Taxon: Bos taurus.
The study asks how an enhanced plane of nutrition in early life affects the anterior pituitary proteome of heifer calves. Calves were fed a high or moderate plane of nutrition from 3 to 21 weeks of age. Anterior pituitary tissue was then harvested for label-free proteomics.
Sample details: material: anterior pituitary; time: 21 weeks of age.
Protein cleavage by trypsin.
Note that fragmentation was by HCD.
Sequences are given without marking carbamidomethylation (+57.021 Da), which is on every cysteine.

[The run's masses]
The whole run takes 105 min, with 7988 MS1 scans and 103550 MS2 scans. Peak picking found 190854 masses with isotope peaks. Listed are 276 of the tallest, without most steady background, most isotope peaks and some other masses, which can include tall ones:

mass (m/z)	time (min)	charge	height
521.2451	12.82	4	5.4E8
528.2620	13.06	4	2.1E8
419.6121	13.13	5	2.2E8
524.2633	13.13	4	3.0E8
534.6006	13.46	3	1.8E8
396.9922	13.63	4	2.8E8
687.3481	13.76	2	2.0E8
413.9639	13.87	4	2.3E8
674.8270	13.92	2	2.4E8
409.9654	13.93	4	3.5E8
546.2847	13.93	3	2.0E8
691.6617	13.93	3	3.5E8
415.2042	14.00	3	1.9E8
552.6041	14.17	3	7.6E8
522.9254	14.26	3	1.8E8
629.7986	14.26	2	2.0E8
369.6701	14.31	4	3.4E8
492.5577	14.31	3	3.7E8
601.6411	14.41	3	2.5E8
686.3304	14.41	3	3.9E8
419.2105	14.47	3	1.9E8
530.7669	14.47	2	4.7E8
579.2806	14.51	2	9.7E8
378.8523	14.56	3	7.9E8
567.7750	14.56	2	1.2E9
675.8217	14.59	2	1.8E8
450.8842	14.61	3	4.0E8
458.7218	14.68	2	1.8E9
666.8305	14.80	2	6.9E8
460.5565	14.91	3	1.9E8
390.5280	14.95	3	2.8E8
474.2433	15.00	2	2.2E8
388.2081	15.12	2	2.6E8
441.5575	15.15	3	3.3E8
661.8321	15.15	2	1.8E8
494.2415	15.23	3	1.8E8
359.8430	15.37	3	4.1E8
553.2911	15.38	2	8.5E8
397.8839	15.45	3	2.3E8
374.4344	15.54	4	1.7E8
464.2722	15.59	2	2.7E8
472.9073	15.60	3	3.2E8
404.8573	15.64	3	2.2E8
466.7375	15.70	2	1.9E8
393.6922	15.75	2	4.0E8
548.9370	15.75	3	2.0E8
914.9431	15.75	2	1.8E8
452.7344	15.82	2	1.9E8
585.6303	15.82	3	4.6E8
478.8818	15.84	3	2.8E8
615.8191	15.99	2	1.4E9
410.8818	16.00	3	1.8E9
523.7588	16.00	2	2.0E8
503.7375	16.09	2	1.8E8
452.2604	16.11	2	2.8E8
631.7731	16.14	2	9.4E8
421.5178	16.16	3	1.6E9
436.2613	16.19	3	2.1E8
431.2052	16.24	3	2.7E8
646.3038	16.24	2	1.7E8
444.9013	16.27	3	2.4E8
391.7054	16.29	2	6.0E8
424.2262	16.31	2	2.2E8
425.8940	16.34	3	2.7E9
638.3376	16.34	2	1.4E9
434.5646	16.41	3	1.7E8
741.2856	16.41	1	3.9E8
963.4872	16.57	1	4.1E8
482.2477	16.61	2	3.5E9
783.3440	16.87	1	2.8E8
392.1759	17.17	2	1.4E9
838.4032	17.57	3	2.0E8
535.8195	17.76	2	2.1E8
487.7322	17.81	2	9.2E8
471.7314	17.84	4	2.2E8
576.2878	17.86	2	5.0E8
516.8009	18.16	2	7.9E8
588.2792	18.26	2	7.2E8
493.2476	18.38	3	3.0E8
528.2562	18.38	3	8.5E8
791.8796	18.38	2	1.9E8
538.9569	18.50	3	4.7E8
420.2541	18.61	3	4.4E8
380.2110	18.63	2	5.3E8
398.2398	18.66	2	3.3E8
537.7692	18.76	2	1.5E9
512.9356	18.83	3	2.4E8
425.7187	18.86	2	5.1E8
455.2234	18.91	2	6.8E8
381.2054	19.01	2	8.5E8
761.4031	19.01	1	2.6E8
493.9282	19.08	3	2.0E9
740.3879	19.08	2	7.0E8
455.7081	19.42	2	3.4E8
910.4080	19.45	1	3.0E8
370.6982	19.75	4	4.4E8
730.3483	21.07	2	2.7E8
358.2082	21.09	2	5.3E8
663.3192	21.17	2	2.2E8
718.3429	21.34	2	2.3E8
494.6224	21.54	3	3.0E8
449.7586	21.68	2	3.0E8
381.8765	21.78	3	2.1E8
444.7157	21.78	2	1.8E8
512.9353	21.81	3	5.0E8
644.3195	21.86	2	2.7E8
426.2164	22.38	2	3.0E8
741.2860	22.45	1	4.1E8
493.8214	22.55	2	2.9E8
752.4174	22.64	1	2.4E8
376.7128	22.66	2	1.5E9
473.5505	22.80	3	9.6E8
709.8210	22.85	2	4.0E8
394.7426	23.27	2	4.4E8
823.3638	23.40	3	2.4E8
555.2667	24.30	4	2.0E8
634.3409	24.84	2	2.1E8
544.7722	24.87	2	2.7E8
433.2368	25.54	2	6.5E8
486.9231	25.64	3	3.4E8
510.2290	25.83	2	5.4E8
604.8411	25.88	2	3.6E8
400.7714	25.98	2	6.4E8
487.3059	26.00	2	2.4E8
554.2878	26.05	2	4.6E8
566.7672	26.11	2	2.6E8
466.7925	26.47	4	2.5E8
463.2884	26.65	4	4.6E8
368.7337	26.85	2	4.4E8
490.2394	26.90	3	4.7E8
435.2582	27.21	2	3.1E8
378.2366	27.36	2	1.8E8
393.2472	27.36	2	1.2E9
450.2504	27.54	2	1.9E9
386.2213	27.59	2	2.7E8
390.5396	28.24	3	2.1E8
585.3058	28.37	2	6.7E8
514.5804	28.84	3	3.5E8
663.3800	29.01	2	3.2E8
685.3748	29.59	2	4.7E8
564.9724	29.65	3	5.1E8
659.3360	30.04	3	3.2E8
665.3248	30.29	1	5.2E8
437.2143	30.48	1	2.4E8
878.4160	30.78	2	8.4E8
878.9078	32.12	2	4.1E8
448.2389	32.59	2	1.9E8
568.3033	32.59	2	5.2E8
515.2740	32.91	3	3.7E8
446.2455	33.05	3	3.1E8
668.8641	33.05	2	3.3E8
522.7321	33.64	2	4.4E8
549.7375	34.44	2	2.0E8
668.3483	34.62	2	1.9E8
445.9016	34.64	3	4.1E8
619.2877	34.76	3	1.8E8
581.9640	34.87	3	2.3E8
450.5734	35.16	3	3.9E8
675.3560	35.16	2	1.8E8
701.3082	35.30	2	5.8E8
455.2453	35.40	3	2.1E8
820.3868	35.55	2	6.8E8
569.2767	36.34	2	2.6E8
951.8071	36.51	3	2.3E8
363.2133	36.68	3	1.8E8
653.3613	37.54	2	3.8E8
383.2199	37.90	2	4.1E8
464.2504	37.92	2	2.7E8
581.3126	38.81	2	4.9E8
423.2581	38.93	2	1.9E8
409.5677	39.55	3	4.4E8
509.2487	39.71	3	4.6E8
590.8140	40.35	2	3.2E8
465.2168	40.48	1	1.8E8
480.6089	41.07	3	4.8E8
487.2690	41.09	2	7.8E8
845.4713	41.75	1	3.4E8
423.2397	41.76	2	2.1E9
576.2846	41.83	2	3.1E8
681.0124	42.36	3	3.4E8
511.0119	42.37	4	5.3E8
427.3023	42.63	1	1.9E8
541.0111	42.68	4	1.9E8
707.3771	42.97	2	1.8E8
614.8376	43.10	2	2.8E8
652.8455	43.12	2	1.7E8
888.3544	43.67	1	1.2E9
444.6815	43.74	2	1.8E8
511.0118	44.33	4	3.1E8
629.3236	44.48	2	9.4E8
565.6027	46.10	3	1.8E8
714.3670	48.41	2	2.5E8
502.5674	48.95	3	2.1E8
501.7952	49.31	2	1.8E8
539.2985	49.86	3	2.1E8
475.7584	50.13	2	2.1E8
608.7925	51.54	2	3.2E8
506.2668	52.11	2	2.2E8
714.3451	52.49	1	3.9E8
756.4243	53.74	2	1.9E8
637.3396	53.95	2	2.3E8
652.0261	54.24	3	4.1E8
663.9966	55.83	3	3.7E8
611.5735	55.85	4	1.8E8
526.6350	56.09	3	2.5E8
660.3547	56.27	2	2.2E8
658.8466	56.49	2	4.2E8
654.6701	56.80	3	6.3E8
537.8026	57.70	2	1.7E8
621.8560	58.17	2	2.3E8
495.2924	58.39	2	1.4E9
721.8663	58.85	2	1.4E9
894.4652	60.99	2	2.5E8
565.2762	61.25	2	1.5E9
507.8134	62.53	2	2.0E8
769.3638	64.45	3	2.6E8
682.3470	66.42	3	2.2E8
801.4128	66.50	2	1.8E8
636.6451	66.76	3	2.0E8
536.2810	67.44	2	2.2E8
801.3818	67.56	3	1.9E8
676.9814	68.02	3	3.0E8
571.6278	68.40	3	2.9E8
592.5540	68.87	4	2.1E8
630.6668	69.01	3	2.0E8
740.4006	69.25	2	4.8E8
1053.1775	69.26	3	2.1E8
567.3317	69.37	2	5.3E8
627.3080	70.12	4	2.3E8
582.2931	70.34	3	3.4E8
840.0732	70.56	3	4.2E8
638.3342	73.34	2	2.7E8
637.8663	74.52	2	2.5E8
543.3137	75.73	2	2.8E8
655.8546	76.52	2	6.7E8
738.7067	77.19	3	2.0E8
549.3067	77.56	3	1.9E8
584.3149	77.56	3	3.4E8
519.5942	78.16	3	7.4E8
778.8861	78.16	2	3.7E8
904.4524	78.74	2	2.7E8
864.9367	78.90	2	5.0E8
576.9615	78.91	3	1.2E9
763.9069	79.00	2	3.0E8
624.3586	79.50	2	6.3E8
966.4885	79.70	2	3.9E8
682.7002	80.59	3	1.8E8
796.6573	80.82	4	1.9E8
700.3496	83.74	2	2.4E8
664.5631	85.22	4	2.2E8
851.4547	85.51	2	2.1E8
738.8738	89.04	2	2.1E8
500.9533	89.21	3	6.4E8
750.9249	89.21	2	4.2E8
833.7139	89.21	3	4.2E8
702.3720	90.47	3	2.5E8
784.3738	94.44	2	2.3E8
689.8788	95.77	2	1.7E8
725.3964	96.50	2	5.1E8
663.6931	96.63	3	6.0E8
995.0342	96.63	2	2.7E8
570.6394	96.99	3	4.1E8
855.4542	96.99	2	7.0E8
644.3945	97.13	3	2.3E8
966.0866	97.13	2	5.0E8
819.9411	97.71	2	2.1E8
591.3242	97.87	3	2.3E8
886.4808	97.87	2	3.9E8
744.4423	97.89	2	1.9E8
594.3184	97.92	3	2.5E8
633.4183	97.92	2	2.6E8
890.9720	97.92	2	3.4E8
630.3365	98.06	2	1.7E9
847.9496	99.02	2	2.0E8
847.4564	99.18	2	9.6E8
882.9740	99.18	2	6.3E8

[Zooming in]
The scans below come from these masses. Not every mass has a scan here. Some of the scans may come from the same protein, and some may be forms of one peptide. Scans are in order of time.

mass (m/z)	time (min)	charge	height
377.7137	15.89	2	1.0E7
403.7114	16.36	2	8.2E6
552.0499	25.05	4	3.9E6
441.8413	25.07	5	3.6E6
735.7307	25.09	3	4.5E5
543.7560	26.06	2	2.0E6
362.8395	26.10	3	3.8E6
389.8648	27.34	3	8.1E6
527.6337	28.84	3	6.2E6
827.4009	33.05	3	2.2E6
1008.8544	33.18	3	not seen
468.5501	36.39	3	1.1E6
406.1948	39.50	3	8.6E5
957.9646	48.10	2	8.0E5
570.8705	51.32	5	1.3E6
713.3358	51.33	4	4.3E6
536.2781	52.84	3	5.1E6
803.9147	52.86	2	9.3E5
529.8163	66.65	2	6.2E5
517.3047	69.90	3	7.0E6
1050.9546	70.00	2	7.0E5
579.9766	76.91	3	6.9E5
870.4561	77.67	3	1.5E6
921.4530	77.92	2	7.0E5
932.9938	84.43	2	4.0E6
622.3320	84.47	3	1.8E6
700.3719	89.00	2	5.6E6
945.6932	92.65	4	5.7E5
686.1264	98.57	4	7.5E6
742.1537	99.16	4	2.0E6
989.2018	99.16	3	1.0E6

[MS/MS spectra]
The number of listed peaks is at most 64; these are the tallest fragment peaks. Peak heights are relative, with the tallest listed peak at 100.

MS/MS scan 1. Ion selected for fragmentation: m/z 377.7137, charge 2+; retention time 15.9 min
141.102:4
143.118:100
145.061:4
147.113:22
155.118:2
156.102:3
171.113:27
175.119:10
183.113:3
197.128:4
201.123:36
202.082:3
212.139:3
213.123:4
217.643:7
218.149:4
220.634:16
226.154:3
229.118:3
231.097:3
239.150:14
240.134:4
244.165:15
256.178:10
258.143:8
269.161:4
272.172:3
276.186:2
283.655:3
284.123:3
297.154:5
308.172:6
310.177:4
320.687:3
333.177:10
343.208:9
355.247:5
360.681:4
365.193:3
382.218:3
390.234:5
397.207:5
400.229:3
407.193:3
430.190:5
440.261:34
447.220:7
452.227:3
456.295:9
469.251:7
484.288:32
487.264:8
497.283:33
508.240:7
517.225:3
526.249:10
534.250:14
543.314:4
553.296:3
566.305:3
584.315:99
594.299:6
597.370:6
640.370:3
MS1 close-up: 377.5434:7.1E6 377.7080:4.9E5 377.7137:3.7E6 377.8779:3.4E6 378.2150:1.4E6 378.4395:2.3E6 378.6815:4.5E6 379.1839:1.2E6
Assignments:
- y2 +RP, 272.172
- y3 +A, 343.208
- y4 +P, 440.261
- y4²⁺, 220.634
- y5 +G, 497.283
- y6 +S, 584.315
- b2 +GL, 171.113
- b3 +S, 258.143
- y6-H2O, 566.305
- y6-H2O²⁺, 283.655
- b3-H2O, 240.134
- b4-H2O, 297.154
- a2, 143.118
- int SG, 145.061
- int LS-H2O, 183.113
- int LS, 201.123
- int GPAR, 382.218
Proposed sequence: GLSGPARP
Conf.: secure, 99%
Protein: Catechol O-methyltransferase (COMT, A7MBI7)

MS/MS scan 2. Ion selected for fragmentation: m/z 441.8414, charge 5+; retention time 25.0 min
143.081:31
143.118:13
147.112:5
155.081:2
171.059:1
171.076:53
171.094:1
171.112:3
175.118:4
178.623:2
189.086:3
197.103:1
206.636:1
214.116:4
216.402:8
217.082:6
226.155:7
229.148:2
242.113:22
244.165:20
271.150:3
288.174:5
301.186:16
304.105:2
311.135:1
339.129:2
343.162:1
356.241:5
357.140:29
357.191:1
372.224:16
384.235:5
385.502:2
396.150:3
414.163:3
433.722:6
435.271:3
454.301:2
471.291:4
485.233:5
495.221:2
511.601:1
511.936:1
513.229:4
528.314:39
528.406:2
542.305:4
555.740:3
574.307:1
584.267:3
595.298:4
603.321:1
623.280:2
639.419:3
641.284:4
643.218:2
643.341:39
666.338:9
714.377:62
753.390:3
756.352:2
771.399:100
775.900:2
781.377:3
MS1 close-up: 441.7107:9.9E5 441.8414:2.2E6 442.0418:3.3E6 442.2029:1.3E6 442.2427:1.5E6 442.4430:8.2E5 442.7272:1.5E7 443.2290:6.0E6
Assignments:
- y1 +K, 147.112
- y2 +P, 244.165
- y4 +PL, 454.301
- y6 +GK, 639.419
- y13²⁺, 775.900
- y15³⁺ +GI, 574.307
- b3 +GRG, 271.150
- b4 +I, 384.235
- b6 +TG, 542.305
- y2-H2O, 226.155
- b2-NH3, 197.103
- a4, 356.241
Proposed sequence: GRGITGIEDKESWHGKPLPK
Conf.: probable, 90%
Protein: Transketolase (TKT, Q6B855)

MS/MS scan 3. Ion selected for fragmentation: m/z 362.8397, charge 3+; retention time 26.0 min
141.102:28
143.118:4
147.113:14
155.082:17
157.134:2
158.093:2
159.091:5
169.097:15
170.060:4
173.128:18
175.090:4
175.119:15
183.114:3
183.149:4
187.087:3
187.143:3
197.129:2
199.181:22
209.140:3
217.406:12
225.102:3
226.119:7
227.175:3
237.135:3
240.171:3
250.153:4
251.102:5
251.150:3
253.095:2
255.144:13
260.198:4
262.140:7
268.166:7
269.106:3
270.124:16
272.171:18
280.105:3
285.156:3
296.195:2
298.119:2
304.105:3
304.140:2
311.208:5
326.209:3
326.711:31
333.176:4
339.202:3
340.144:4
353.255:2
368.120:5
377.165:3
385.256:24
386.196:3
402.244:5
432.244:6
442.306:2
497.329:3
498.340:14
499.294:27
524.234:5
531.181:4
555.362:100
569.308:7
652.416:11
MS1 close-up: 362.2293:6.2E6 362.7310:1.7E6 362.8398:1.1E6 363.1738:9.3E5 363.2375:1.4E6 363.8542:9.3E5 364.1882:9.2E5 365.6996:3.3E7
Assignments:
- y1 +K, 147.113
- y3 +GE, 333.176
- y4 +V, 432.244
- y5 +H, 569.308
- y5²⁺, 285.156
- y7²⁺ +AM, 386.196
- b2-H2O, 298.119
- imm W, 159.091
Proposed sequence: EWAMHVGEK
Conf.: probable, 90%
Protein: Catechol O-methyltransferase (COMT, A7MBI7)

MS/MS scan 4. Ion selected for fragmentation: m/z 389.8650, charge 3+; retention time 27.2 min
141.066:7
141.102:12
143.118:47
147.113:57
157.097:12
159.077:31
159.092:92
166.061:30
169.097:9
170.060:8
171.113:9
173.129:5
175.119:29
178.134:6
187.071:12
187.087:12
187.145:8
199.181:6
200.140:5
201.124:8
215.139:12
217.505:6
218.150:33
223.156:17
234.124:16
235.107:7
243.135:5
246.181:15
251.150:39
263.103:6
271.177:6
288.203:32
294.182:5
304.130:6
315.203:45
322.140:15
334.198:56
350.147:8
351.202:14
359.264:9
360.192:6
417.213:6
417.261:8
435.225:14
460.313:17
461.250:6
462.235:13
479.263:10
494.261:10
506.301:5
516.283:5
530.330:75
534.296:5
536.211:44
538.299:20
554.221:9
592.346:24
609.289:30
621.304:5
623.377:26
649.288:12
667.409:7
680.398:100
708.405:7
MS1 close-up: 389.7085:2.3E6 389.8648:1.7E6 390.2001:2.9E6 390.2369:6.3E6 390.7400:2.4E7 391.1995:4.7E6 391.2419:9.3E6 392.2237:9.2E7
Assignments:
- y1 +K, 147.113
- y2 +A, 218.150
- y3 +P, 315.203
- b5, 554.221
- y2-H2O, 200.140
- y2-NH3, 201.124
- b3-H2O, 350.147
- b5-H2O, 536.211
- b6-H2O, 649.288
- imm W, 159.092
Proposed sequence: ETHADLWPAK
Conf.: favoured, 65%
Protein: Coatomer subunit beta' (COPB2, P35605), if the peptide is right

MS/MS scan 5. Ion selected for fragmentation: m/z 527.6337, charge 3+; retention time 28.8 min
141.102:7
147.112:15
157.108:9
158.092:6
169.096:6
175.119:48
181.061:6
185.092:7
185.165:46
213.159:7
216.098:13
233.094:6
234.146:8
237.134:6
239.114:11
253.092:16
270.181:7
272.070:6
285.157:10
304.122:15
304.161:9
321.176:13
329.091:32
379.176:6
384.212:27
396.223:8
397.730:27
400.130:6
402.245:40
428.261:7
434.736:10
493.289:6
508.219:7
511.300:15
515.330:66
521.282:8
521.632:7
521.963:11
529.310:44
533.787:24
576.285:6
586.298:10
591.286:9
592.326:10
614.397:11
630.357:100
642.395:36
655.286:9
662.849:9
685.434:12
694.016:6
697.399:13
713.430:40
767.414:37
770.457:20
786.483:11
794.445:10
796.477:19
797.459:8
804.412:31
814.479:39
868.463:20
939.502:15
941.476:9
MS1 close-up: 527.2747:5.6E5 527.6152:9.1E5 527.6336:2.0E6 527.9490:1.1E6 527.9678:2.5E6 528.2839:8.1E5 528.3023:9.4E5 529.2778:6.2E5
Assignments:
- y1 +R, 175.119
- y4 +GAV, 402.245
- y5 +L, 515.330
- y6 +D, 630.357
- y7 +H, 767.414
- y7²⁺, 384.212
- y8 +T, 868.463
- y8²⁺, 434.736
- y9 +A, 939.502
- b4, 428.261
- b5 +T, 529.310
- b6 +I, 642.395
- b7 +A, 713.430
- b8 +T, 814.479
- b10²⁺ +HD, 533.787
- y1-H2O, 157.108
- y1-NH3, 158.092
- b5-H2O, 511.300
- b8-H2O, 796.477
- b8-NH3, 797.459
- a6, 614.397
- a7, 685.434
- a8, 786.483
- precursor-H2O³⁺, 521.632
- precursor-NH3³⁺, 521.963
- int TH, 239.114
- int HD, 253.092
Proposed sequence: RTVATIATHDLGAVR
Conf.: secure, 99%
Protein: Leucine-rich repeat-containing protein 47 (LRRC47, A6QR01)

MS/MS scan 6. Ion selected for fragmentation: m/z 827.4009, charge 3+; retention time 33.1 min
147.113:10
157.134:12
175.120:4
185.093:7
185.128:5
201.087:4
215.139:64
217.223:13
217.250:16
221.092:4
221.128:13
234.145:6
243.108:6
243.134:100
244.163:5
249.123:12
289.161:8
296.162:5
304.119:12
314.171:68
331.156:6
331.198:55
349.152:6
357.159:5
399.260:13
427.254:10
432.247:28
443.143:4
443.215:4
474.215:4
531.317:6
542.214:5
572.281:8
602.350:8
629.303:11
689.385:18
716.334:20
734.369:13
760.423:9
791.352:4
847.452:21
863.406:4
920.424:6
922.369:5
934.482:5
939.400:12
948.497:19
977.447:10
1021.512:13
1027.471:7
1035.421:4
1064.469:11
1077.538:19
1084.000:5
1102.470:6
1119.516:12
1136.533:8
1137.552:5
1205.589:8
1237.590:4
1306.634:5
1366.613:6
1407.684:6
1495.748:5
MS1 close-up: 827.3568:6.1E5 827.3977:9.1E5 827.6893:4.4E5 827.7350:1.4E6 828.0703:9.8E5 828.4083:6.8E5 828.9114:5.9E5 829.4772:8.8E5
Assignments:
- y1 +K, 147.113
- y2 +S, 234.145
- y3 +P, 331.198
- y4 +T, 432.247
- y5 +V, 531.317
- y6 +A, 602.350
- y7 +S, 689.385
- y8 +A, 760.423
- y9 +S, 847.452
- y10 +S, 934.482
- y11 +S, 1021.512
- y12 +D, 1136.533
- y13 +T, 1237.590
- y14 +E, 1366.613
- y20²⁺, 1027.471
- y21²⁺ +I, 1084.000
- y22²⁺ +A, 1119.516
- b2 +LE, 243.134
- b3 +A, 314.171
- b4 +I, 427.254
- b3-H2O, 296.162
- a2, 215.139
- a4, 399.260
- int AI-CO, 157.134
- int PS, 185.093
- int AI, 185.128
- int EA, 201.087
- int EAIE, 443.215
Proposed sequence: LEAIEDDTVKETDSSSASAVTPSK
Conf.: secure, 99%
Protein: Ubiquitin carboxyl-terminal hydrolase 14 (USP14, Q0IIF7)
Likely interfering peptide: QDHPSSMGVYGQESGGFSGPGENR/3 at m/z 827.36, with y1 175.120, y2 289.161, y5 572.281, y6 629.303, y7 716.334, y8 863.406, y9 920.424, b9 939.400, y10 977.447, y11 1064.469

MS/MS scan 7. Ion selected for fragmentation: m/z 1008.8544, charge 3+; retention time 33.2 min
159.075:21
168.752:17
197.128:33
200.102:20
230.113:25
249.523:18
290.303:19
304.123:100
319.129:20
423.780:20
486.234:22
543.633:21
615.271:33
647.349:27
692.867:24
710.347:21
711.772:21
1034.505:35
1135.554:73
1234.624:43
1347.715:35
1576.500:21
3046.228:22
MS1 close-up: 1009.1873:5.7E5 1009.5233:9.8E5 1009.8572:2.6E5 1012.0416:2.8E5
Assignments:
- y9, 1034.505
- y10 +T, 1135.554
- y11 +V, 1234.624
- y12 +I, 1347.715
- b2 +SA, 159.075
- b3 +A, 230.113
- b5 +QQ, 486.234
- b6 +E, 615.271
- b7-H2O, 710.347
- int PV, 197.128
- int AQ, 200.102
Proposed sequence: SAAQQELDGKPASPTPVIVTSQTANKEEK
Conf.: probable, 90%
Protein: Coatomer subunit beta' (COPB2, P35605)

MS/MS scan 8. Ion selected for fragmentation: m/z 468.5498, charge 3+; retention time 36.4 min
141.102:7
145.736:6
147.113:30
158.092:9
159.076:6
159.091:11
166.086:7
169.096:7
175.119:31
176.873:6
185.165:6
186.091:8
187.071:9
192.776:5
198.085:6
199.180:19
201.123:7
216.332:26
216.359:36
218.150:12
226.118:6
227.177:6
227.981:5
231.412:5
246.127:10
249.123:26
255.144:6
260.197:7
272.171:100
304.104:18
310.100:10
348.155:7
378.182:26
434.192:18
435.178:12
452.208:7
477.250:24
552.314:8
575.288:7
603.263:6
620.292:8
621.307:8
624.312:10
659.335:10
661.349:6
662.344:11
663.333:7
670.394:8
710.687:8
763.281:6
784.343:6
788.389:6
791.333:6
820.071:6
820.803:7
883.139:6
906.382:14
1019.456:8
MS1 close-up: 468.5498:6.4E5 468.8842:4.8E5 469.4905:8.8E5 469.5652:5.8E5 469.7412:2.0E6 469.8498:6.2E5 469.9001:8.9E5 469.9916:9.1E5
Assignments:
- y1 +K, 147.113
- y2 +A, 218.150
- y3 +C, 378.182
- y4 +V, 477.250
- y5 +F, 624.312
- y6 +C, 784.343
- b3 +QWH, 452.208
- b5 +PA, 620.292
- y2-NH3, 201.123
- b3-H2O, 434.192
- b3-NH3, 435.178
- b5-NH3, 603.263
- imm W, 159.091
Proposed sequence: QWHPACFVCAK
Conf.: secure, 99%
Protein: LIM and cysteine-rich domains protein 1 (LMCD1, Q17QE2)

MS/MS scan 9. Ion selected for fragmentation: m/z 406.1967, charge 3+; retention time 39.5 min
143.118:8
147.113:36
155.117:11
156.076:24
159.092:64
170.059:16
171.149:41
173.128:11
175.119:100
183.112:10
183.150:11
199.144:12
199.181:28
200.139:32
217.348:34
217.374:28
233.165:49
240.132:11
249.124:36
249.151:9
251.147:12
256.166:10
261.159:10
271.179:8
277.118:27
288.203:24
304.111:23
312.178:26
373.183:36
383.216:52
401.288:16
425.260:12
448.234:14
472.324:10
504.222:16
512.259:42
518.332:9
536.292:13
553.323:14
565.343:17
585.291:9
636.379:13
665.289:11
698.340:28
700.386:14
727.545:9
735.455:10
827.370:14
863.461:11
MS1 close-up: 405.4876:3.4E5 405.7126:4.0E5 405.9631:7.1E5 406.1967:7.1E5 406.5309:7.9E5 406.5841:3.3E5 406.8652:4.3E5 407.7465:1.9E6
Assignments:
- y1 +R, 175.119
- y2 +H, 312.178
- y3 +A, 383.216
- y4 +E, 512.259
- y5 +W, 698.340
- y6 +E, 827.370
- b2 +LF, 261.159
- a2, 233.165
- imm W, 159.092
Proposed sequence: LFEEWEAHR
Conf.: secure, 99%
Protein: Transcription factor 25 (TCF25, F1MYH7)

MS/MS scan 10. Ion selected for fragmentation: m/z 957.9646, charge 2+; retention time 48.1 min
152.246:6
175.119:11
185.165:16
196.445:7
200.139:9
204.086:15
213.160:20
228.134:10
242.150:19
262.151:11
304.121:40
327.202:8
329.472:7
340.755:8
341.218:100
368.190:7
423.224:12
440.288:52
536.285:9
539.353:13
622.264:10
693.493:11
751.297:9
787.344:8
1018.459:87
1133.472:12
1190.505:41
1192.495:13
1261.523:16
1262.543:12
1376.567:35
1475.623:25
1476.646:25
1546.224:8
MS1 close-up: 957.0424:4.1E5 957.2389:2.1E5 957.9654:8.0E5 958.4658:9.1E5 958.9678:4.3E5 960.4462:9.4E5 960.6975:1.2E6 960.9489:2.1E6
Assignments:
- y1 +R, 175.119
- y2 +S, 262.151
- y5 +ACE, 622.264
- y6 +E, 751.297
- y9 +PAV, 1018.459
- y10 +D, 1133.472
- y11 +G, 1190.505
- y12 +A, 1261.523
- y13 +D, 1376.567
- y14 +V, 1475.623
- b2 +VL, 213.160
- b3 +Q, 341.218
- b4 +V, 440.288
- b5 +V, 539.353
- a2, 185.165
- int QV-CO, 200.139
- int QV, 228.134
- int LQ, 242.150
- int QVV, 327.202
Proposed sequence: VLQVVDAGDPAVEACESR
Conf.: secure, 99%
Protein: Transcription factor 25 (TCF25, F1MYH7)

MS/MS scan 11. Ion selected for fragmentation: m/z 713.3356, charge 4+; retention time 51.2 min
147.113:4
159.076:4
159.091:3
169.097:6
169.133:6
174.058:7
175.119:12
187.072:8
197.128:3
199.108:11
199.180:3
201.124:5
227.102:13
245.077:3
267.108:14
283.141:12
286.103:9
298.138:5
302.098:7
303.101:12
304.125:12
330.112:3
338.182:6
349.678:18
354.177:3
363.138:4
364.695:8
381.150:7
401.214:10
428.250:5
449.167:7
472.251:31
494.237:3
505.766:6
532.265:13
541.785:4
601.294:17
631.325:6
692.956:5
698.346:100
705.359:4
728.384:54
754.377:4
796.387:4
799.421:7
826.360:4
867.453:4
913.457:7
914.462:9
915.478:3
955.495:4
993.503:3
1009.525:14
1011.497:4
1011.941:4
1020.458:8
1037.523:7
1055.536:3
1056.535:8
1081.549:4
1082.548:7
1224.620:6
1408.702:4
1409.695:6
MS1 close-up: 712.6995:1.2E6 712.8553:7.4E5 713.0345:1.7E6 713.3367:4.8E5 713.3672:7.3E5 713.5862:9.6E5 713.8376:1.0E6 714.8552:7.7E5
Assignments:
- y1 +R, 175.119
- y3 +PE, 401.214
- y4 +A, 472.251
- y5 +E, 601.294
- y6 +P, 698.346
- y6²⁺, 349.678
- b2 +EH, 267.108
- b3 +N, 381.150
- b4 +I, 494.237
- b17²⁺, 1020.458
- b3-H2O, 363.138
- b17-NH3²⁺, 1011.941
- int PEA, 298.138
- int EDG, 302.098
- int FGED, 449.167
Proposed sequence: EHNIKKEDGTFYEFGEDIPEAPER
Conf.: probable, 90%
Protein: Asparagine--tRNA ligase, cytoplasmic (NARS, Q2KJG3)

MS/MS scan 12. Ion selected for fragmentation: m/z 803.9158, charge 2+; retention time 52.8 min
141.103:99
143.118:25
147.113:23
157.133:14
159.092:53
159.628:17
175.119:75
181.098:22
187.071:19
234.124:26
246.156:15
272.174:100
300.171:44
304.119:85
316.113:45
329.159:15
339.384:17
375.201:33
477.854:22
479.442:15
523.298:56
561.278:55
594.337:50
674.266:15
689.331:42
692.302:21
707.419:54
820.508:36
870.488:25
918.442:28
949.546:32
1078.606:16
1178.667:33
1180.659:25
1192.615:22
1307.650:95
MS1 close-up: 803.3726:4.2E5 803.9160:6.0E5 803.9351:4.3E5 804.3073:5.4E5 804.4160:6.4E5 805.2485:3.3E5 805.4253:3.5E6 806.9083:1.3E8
Assignments:
- y1 +R, 175.119
- y4 +GYK, 523.298
- y5 +A, 594.337
- y6 +L, 707.419
- y7 +I, 820.508
- y8 +E, 949.546
- y11 +DNE, 1307.650
- b2 +IW, 300.171
- a2, 272.174
- imm W, 159.092
Proposed sequence: IWDNEEILAGYKR
Conf.: secure, 99%
Protein: Asparagine--tRNA ligase, cytoplasmic (NARS, Q2KJG3)

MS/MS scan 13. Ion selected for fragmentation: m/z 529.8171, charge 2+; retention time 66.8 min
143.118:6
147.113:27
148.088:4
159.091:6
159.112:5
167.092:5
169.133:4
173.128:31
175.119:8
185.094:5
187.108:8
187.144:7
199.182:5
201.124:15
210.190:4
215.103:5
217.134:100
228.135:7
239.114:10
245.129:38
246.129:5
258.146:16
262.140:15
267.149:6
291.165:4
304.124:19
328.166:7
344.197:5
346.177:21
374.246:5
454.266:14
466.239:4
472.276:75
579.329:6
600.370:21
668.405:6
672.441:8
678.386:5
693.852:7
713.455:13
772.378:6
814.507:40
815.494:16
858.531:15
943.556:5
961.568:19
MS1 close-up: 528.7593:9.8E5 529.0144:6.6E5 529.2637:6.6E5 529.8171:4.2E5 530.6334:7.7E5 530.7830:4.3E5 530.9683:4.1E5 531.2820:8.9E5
Assignments:
- y1 +K, 147.113
- y2 +D, 262.140
- y4 +PL, 472.276
- y5 +K, 600.370
- y6 +I, 713.455
- y7 +T, 814.507
- y8 +F, 961.568
- b2 +PF, 245.129
- b3 +T, 346.177
- y4-H2O, 454.266
- y8-H2O, 943.556
- b3-H2O, 328.166
- a2, 217.134
Proposed sequence: PFTIKPLDK
Conf.: secure, 99%
Protein: Transketolase (TKT, Q6B855)

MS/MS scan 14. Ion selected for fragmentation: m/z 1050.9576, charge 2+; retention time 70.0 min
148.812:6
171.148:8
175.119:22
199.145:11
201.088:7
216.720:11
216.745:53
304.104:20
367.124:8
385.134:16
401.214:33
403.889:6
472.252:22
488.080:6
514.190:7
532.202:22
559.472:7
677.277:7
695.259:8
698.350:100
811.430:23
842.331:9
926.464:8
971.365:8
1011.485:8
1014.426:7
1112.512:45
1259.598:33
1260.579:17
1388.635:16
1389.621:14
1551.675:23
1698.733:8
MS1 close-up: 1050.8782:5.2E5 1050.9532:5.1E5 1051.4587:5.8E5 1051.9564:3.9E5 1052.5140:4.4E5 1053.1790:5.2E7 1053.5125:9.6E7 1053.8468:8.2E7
Relative to scan 11, this peptide measures about 749.41 Da lighter. Recurring here: that scan's y1, y3, y4 and y6.
Assignments:
- y1 +R, 175.119
- y3 +PE, 401.214
- y4 +A, 472.252
- y6 +PE, 698.350
- y7 +I, 811.430
- y8 +D, 926.464
- y10 +GE, 1112.512
- y11 +F, 1259.598
- y12 +E, 1388.635
- y13 +Y, 1551.675
- y14 +F, 1698.733
- b7, 842.331
- b4-H2O, 385.134
- b5-H2O, 532.202
- b6-H2O, 695.259
- b8-H2O, 971.365
- int EA, 201.088
Proposed sequence: EDGTFYEFGEDIPEAPER
Conf.: secure, 99%
Protein: Asparagine--tRNA ligase, cytoplasmic (NARS, Q2KJG3)

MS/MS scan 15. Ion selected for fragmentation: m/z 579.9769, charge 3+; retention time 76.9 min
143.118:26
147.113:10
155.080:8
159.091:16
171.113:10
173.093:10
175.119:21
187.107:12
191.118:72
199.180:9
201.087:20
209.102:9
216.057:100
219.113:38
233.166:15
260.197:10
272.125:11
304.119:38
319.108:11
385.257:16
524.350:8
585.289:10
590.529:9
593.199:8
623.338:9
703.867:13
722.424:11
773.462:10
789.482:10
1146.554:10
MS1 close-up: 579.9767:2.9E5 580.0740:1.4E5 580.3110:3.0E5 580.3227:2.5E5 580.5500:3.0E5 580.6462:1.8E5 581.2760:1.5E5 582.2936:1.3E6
Assignments:
- y1 +R, 175.119
- y3 +PI, 385.257
- y11²⁺, 703.867
- b2 +AF, 219.113
- a2, 191.118
- imm W, 159.091
Proposed sequence: AFIGWNEFIM[Oxidation]KPIR
Conf.: probable, 90%
Protein: a variant or close relative of Catechol O-methyltransferase (COMT, A7MBI7)

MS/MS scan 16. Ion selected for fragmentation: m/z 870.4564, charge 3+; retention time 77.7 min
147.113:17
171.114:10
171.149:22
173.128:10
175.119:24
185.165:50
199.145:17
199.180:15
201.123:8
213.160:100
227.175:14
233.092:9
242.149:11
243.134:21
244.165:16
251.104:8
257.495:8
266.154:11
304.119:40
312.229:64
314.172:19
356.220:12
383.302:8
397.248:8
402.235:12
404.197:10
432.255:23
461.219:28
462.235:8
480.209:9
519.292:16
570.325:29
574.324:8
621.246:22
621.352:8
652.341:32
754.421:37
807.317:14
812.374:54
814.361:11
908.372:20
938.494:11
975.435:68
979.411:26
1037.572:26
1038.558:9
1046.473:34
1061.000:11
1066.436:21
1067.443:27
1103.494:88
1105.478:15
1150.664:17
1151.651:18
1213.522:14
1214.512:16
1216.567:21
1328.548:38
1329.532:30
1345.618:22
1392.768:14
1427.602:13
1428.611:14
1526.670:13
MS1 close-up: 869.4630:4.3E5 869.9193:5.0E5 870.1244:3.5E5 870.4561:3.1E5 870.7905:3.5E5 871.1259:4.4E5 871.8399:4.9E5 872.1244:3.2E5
Assignments:
- y1 +R, 175.119
- y4 +SAV, 432.255
- y6 +GY, 652.341
- y7 +C, 812.374
- y8 +Y, 975.435
- y9 +A, 1046.473
- y10 +G, 1103.494
- y11 +L, 1216.567
- y12 +E, 1345.618
- b2 +VL, 213.160
- b6, 754.421
- b9 +PSV, 1037.572
- b9²⁺, 519.292
- b10 +L, 1150.664
- a2, 185.165
- int LG, 171.114
- int LL-CO, 199.180
- int LL, 227.175
- int YS-H2O, 233.092
- int LGA, 242.149
- int LE, 243.134
- int YS, 251.104
- int LLE, 356.220
Proposed sequence: VLREQQPSVLLELGAYCGYSAVR isolated at M+1
Conf.: secure, 99%
Protein: Catechol O-methyltransferase (COMT, A7MBI7)

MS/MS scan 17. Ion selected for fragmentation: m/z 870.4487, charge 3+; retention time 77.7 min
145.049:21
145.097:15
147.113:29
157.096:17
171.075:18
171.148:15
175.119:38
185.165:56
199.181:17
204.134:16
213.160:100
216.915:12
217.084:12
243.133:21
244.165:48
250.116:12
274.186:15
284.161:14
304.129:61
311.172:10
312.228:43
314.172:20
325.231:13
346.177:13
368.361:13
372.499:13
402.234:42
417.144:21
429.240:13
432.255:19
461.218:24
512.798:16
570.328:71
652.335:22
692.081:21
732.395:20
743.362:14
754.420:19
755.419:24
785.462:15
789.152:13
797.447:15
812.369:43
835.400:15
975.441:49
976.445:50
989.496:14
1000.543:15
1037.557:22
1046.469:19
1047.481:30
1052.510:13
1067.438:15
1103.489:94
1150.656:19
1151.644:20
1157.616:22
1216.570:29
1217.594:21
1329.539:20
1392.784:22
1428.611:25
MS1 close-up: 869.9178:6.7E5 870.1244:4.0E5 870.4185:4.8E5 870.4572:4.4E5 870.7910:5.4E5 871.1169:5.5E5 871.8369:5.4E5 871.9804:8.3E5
Assignments:
- y1 +R, 175.119
- y2 +V, 274.186
- y4 +SA, 432.255
- y6 +GY, 652.335
- y7 +C, 812.369
- y8 +Y, 975.441
- y9 +A, 1046.469
- y10 +G, 1103.489
- y11 +L, 1216.570
- b2 +VL, 213.160
- b6, 754.420
- b9 +PSV, 1037.557
- b10 +L, 1150.656
- b12 +LE, 1392.784
- a2, 185.165
- int PSV, 284.161
- b6 isotope, 755.419
- y8 isotope, 976.445
- y9 isotope, 1047.481
Proposed sequence: VLREQQPSVLLELGAYCGYSAVR isolated at M+1
Conf.: probable, 85%
Protein: Catechol O-methyltransferase (COMT, A7MBI7)

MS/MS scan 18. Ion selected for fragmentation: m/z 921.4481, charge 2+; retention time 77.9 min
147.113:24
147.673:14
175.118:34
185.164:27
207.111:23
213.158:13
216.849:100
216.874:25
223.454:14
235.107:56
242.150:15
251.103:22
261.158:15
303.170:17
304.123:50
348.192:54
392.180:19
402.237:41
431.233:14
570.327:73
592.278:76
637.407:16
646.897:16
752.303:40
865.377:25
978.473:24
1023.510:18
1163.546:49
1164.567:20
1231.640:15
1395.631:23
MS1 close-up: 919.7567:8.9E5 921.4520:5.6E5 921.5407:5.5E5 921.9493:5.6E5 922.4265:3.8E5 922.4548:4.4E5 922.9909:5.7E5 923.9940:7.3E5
Assignments:
- y1 +K, 147.113
- y5, 592.278
- y6 +C, 752.303
- y7 +L, 865.377
- y8 +L, 978.473
- y10 +GQ, 1163.546
- y12 +TM, 1395.631
- b2 +AY, 235.107
- b3 +I, 348.192
- a2, 207.111
- int IV-CO, 185.164
- int IV, 213.158
- int QL, 242.150
Proposed sequence: AYIVTMGQLLCPTCSK
Conf.: secure, 99%
Protein: LIM and cysteine-rich domains protein 1 (LMCD1, Q17QE2)

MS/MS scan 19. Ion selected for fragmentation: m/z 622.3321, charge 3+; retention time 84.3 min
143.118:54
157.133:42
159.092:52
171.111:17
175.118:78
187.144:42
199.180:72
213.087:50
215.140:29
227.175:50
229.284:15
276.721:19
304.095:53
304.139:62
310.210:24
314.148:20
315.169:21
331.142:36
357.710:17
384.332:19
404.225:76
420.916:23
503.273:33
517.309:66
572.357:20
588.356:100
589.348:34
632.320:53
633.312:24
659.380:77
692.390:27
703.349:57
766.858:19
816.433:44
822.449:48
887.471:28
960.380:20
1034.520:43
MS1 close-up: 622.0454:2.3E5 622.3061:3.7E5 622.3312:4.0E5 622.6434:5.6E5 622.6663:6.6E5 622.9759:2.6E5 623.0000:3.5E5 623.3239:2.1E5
Assignments:
- y1 +R, 175.118
- y3 +TQ, 404.225
- y4 +I, 517.309
- y5 +A, 588.356
- y6 +A, 659.380
- y7 +Y, 822.449
- y9 +PD, 1034.520
- b2 +LL, 227.175
- b3-H2O, 310.210
- a2, 199.180
- int LT-CO, 187.144
- int PD, 213.087
- int LT, 215.140
Proposed sequence: LLTIEFNPDYAAITQR
Conf.: secure, 99%
Protein: Catechol O-methyltransferase (COMT, A7MBI7)
Likely interfering peptide: AVCMLSNTTAIAEAWAR/3 at m/z 622.31, with b2 171.111, b3 331.142, y4 503.273, y5 632.320, y6 703.349, y7 816.433, y8 887.471

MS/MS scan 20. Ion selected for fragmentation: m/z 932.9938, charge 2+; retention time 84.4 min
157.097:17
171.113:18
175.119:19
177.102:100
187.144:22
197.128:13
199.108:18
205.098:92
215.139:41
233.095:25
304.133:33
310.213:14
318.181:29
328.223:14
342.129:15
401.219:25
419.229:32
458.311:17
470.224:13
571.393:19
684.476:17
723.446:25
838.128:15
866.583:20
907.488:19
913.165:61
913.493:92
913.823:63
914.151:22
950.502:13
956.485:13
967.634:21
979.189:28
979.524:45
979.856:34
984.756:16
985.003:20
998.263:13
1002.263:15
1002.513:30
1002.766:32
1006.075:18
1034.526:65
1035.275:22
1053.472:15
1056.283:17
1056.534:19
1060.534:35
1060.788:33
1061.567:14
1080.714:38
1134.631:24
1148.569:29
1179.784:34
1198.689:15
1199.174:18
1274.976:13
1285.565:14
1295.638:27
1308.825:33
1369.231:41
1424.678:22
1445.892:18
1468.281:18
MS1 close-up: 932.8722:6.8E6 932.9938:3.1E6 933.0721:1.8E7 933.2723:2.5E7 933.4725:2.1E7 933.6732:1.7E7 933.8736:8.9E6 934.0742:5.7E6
Assignments:
- y1 +R, 175.119
- y9, 1034.526
- y10 +N, 1148.569
- y11 +F, 1295.638
- y12 +E, 1424.678
- b3 +LLT, 328.223
- b3-H2O, 310.213
Proposed sequence: LLTIEFNPDYAAITQR
Conf.: favoured, 80%
Runners-up: LTLIEFNPDYAAITQR [outside chance, 10%]
These differ by one swap of neighbours.
Protein: Catechol O-methyltransferase (COMT, A7MBI7), if the peptide is right

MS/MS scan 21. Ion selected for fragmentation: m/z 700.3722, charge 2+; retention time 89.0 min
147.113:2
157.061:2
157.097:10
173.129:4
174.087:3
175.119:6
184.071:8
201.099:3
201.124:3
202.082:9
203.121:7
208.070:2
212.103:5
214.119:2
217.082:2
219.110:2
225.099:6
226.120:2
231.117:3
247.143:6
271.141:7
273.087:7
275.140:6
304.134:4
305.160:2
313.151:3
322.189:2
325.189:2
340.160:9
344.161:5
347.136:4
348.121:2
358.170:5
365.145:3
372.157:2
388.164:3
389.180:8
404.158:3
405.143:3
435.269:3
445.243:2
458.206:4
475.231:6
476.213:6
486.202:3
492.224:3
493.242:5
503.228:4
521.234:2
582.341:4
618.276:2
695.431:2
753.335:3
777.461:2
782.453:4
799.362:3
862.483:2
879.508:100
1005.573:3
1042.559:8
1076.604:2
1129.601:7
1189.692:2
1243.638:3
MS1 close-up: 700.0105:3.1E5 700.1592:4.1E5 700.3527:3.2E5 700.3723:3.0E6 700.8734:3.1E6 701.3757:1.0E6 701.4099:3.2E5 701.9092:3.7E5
Assignments:
- y1 +R, 175.119
- y2 +F, 322.189
- y3 +I, 435.269
- y4 +F, 582.341
- y5 +L, 695.431
- y6 +S, 782.453
- y7 +P, 879.508
- y8 +Y, 1042.559
- y9 +S, 1129.601
- y10 +N, 1243.638
- b2 +GV, 157.097
- b3 +N, 271.141
- b4 +S, 358.170
- b5 +Y, 521.234
- b6 +P, 618.276
- y2-NH3, 305.160
- y7-NH3, 862.483
- b4-H2O, 340.160
- b5-H2O, 503.228
- a5, 493.242
- int SL-CO, 173.129
- int NS-CO, 174.087
- int NS-H2O, 184.071
- int SL, 201.124
- int NS, 202.082
- int VN, 214.119
- int NSY-H2O, 347.136
- int NSY, 365.145
- int PSLF, 445.243
Proposed sequence: GVNSYPSLFIFR
Conf.: secure, 99%
Protein: DnaJ homolog subfamily C member 10 (A0A3Q1MIT7)

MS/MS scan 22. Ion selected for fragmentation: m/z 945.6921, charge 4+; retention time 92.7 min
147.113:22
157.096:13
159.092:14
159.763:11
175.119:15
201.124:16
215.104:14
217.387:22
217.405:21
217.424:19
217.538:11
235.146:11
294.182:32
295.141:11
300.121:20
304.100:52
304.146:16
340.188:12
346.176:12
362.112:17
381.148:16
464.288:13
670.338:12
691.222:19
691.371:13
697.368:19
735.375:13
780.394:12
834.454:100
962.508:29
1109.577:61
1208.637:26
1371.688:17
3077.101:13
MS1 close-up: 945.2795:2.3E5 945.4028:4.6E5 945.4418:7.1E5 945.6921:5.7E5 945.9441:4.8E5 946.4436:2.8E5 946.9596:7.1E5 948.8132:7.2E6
Assignments:
- y1 +K, 147.113
- y2 +F, 294.182
- y4 +AV, 464.288
- y7 +PCL, 834.454
- y8 +Q, 962.508
- y9 +F, 1109.577
- y10 +V, 1208.637
- y11 +Y, 1371.688
- b3 +NEH, 381.148
- b6 +IQI, 735.375
- int DV, 215.104
- int CSN, 362.112
Proposed sequence: NEHIQIGKFDCSSAPDVCSNFYVFQPCLAVFK isolated at M+2
Conf.: favoured, 75%
Runners-up: NEHIQIGKFDCSSAPDVCSN[Deamidated]FYVFQPCLAVFK isolated at M+1 [outside chance, 15%]
The extra dalton could be deamidation or an isotope peak.
Protein: DnaJ homolog subfamily C member 10 (A0A3Q1MIT7)

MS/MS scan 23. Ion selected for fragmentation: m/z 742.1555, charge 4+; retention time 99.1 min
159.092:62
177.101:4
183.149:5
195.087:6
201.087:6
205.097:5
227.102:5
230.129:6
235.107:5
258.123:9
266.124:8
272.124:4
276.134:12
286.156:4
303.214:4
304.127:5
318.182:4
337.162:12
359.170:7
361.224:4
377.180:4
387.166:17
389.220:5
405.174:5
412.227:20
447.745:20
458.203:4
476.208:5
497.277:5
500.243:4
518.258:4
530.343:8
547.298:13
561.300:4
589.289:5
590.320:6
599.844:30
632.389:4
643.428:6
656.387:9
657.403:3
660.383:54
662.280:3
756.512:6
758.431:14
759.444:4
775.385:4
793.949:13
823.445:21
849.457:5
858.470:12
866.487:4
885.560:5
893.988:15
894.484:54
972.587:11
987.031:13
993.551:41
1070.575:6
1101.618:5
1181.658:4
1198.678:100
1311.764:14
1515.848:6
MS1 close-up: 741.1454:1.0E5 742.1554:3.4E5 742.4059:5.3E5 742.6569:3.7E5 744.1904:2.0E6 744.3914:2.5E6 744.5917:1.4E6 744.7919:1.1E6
Assignments:
- y2 +RK, 303.214
- y4 +NL, 530.343
- y5 +L, 643.428
- y6 +L, 756.512
- y7 +E, 885.560
- y8 +S, 972.587
- y9 +E, 1101.618
- y10 +P, 1198.678
- y10²⁺, 599.844
- y11 +L, 1311.764
- y11²⁺, 656.387
- y13 +GF, 1515.848
- y13²⁺, 758.431
- y14²⁺ +A, 793.949
- y15²⁺ +E, 858.470
- y16²⁺ +A, 893.988
- y17²⁺ +W, 987.031
- b2 +GH, 195.087
- b3 +A, 266.124
- b4 +A, 337.162
- b6 +PI, 547.298
- b7 +L, 660.383
- b8 +Y, 823.445
- b8²⁺, 412.227
- b9 +A, 894.484
- b9²⁺, 447.745
- b10 +V, 993.551
- b10²⁺, 497.277
- b11²⁺ +W, 590.320
- y10-NH3, 1181.658
- y15-H2O²⁺, 849.457
- a7, 632.389
- a9, 866.487
- int GF-CO, 177.101
- int AE, 201.087
- int GF, 205.097
- int PE, 227.102
- int WA-CO, 230.129
- int YA, 235.107
- int WA, 258.123
- int AEA, 272.124
- int AGF, 276.134
- int VW, 286.156
- int GFL, 318.182
- int WAE, 387.166
- int AGFL, 389.220
- int EAGF, 405.174
- int WAEA, 458.203
- imm W, 159.092
Proposed sequence: GHAAPILYAVWAEAGFLPESELLNLRK
Conf.: secure, 99%
Protein: Transketolase (TKT, Q6B855)

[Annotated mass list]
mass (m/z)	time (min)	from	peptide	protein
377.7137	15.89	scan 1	GLSGPARP	COMT
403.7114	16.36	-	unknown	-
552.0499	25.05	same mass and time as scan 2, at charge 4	GRGITGIEDKESWHGKPLPK	TKT
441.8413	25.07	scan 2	GRGITGIEDKESWHGKPLPK	TKT
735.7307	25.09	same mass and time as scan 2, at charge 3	GRGITGIEDKESWHGKPLPK	TKT
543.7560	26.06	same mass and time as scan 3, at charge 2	EWAMHVGEK	COMT
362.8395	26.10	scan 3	EWAMHVGEK	COMT
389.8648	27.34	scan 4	ETHADLWPAK (uncertain)	COPB2, if the peptide is right
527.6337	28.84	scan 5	RTVATIATHDLGAVR	LRRC47
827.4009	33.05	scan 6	LEAIEDDTVKETDSSSASAVTPSK	USP14
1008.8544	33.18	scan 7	SAAQQELDGKPASPTPVIVTSQTANKEEK	COPB2
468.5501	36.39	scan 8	QWHPACFVCAK	LMCD1
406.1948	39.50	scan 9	LFEEWEAHR	TCF25
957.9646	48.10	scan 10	VLQVVDAGDPAVEACESR	TCF25
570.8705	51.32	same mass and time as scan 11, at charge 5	EHNIKKEDGTFYEFGEDIPEAPER	NARS
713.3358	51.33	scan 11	EHNIKKEDGTFYEFGEDIPEAPER	NARS
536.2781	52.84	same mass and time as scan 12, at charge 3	IWDNEEILAGYKR	NARS
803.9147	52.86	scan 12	IWDNEEILAGYKR	NARS
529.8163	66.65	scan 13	PFTIKPLDK	TKT
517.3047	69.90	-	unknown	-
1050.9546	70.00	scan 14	EDGTFYEFGEDIPEAPER	NARS
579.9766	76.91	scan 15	AFIGWNEFIM[Oxidation]KPIR	a variant or close relative of COMT
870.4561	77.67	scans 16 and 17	VLREQQPSVLLELGAYCGYSAVR isolated at M+1	COMT
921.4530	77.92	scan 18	AYIVTMGQLLCPTCSK	LMCD1
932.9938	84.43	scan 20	LLTIEFNPDYAAITQR (uncertain)	COMT, if the peptide is right
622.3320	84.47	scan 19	LLTIEFNPDYAAITQR	COMT
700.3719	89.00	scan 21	GVNSYPSLFIFR	DnaJ homolog subfamily C member 10 (A0A3Q1MIT7)
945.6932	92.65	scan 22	NEHIQIGKFDCSSAPDVCSNFYVFQPCLAVFK isolated at M+2 (uncertain)	DnaJ homolog subfamily C member 10 (A0A3Q1MIT7)
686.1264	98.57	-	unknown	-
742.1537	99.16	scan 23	GHAAPILYAVWAEAGFLPESELLNLRK	TKT
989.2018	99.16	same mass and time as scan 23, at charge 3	GHAAPILYAVWAEAGFLPESELLNLRK	TKT

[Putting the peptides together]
- Scans 1, 3, 15, 16, 17 and 19: 5 peptides of Catechol O-methyltransferase (COMT, A7MBI7) or of its close relatives. Scan 20 may belong here too.
- Scans 2, 13 and 23: 3 peptides of Transketolase (TKT, Q6B855). These scans cover residues 76-102, 245-264 and 534-542 of its 623 residues.
- Scans 8 and 18: 2 peptides of LIM and cysteine-rich domains protein 1 (LMCD1, Q17QE2). These scans cover residues 265-275 and 344-359 of its 363 residues.
- Scans 9 and 10: 2 peptides of Transcription factor 25 (TCF25, F1MYH7). These scans cover residues 402-410 and 526-543 of its 676 residues.
- Scans 11, 12 and 14: 3 peptides of Asparagine--tRNA ligase, cytoplasmic (NARS, Q2KJG3). These scans cover residues 413-436 and 490-502 of its 559 residues.
- Scans 21 and 22: 2 peptides of DnaJ homolog subfamily C member 10 (A0A3Q1MIT7). These scans cover residues 197-208 and 393-424 of its 809 residues.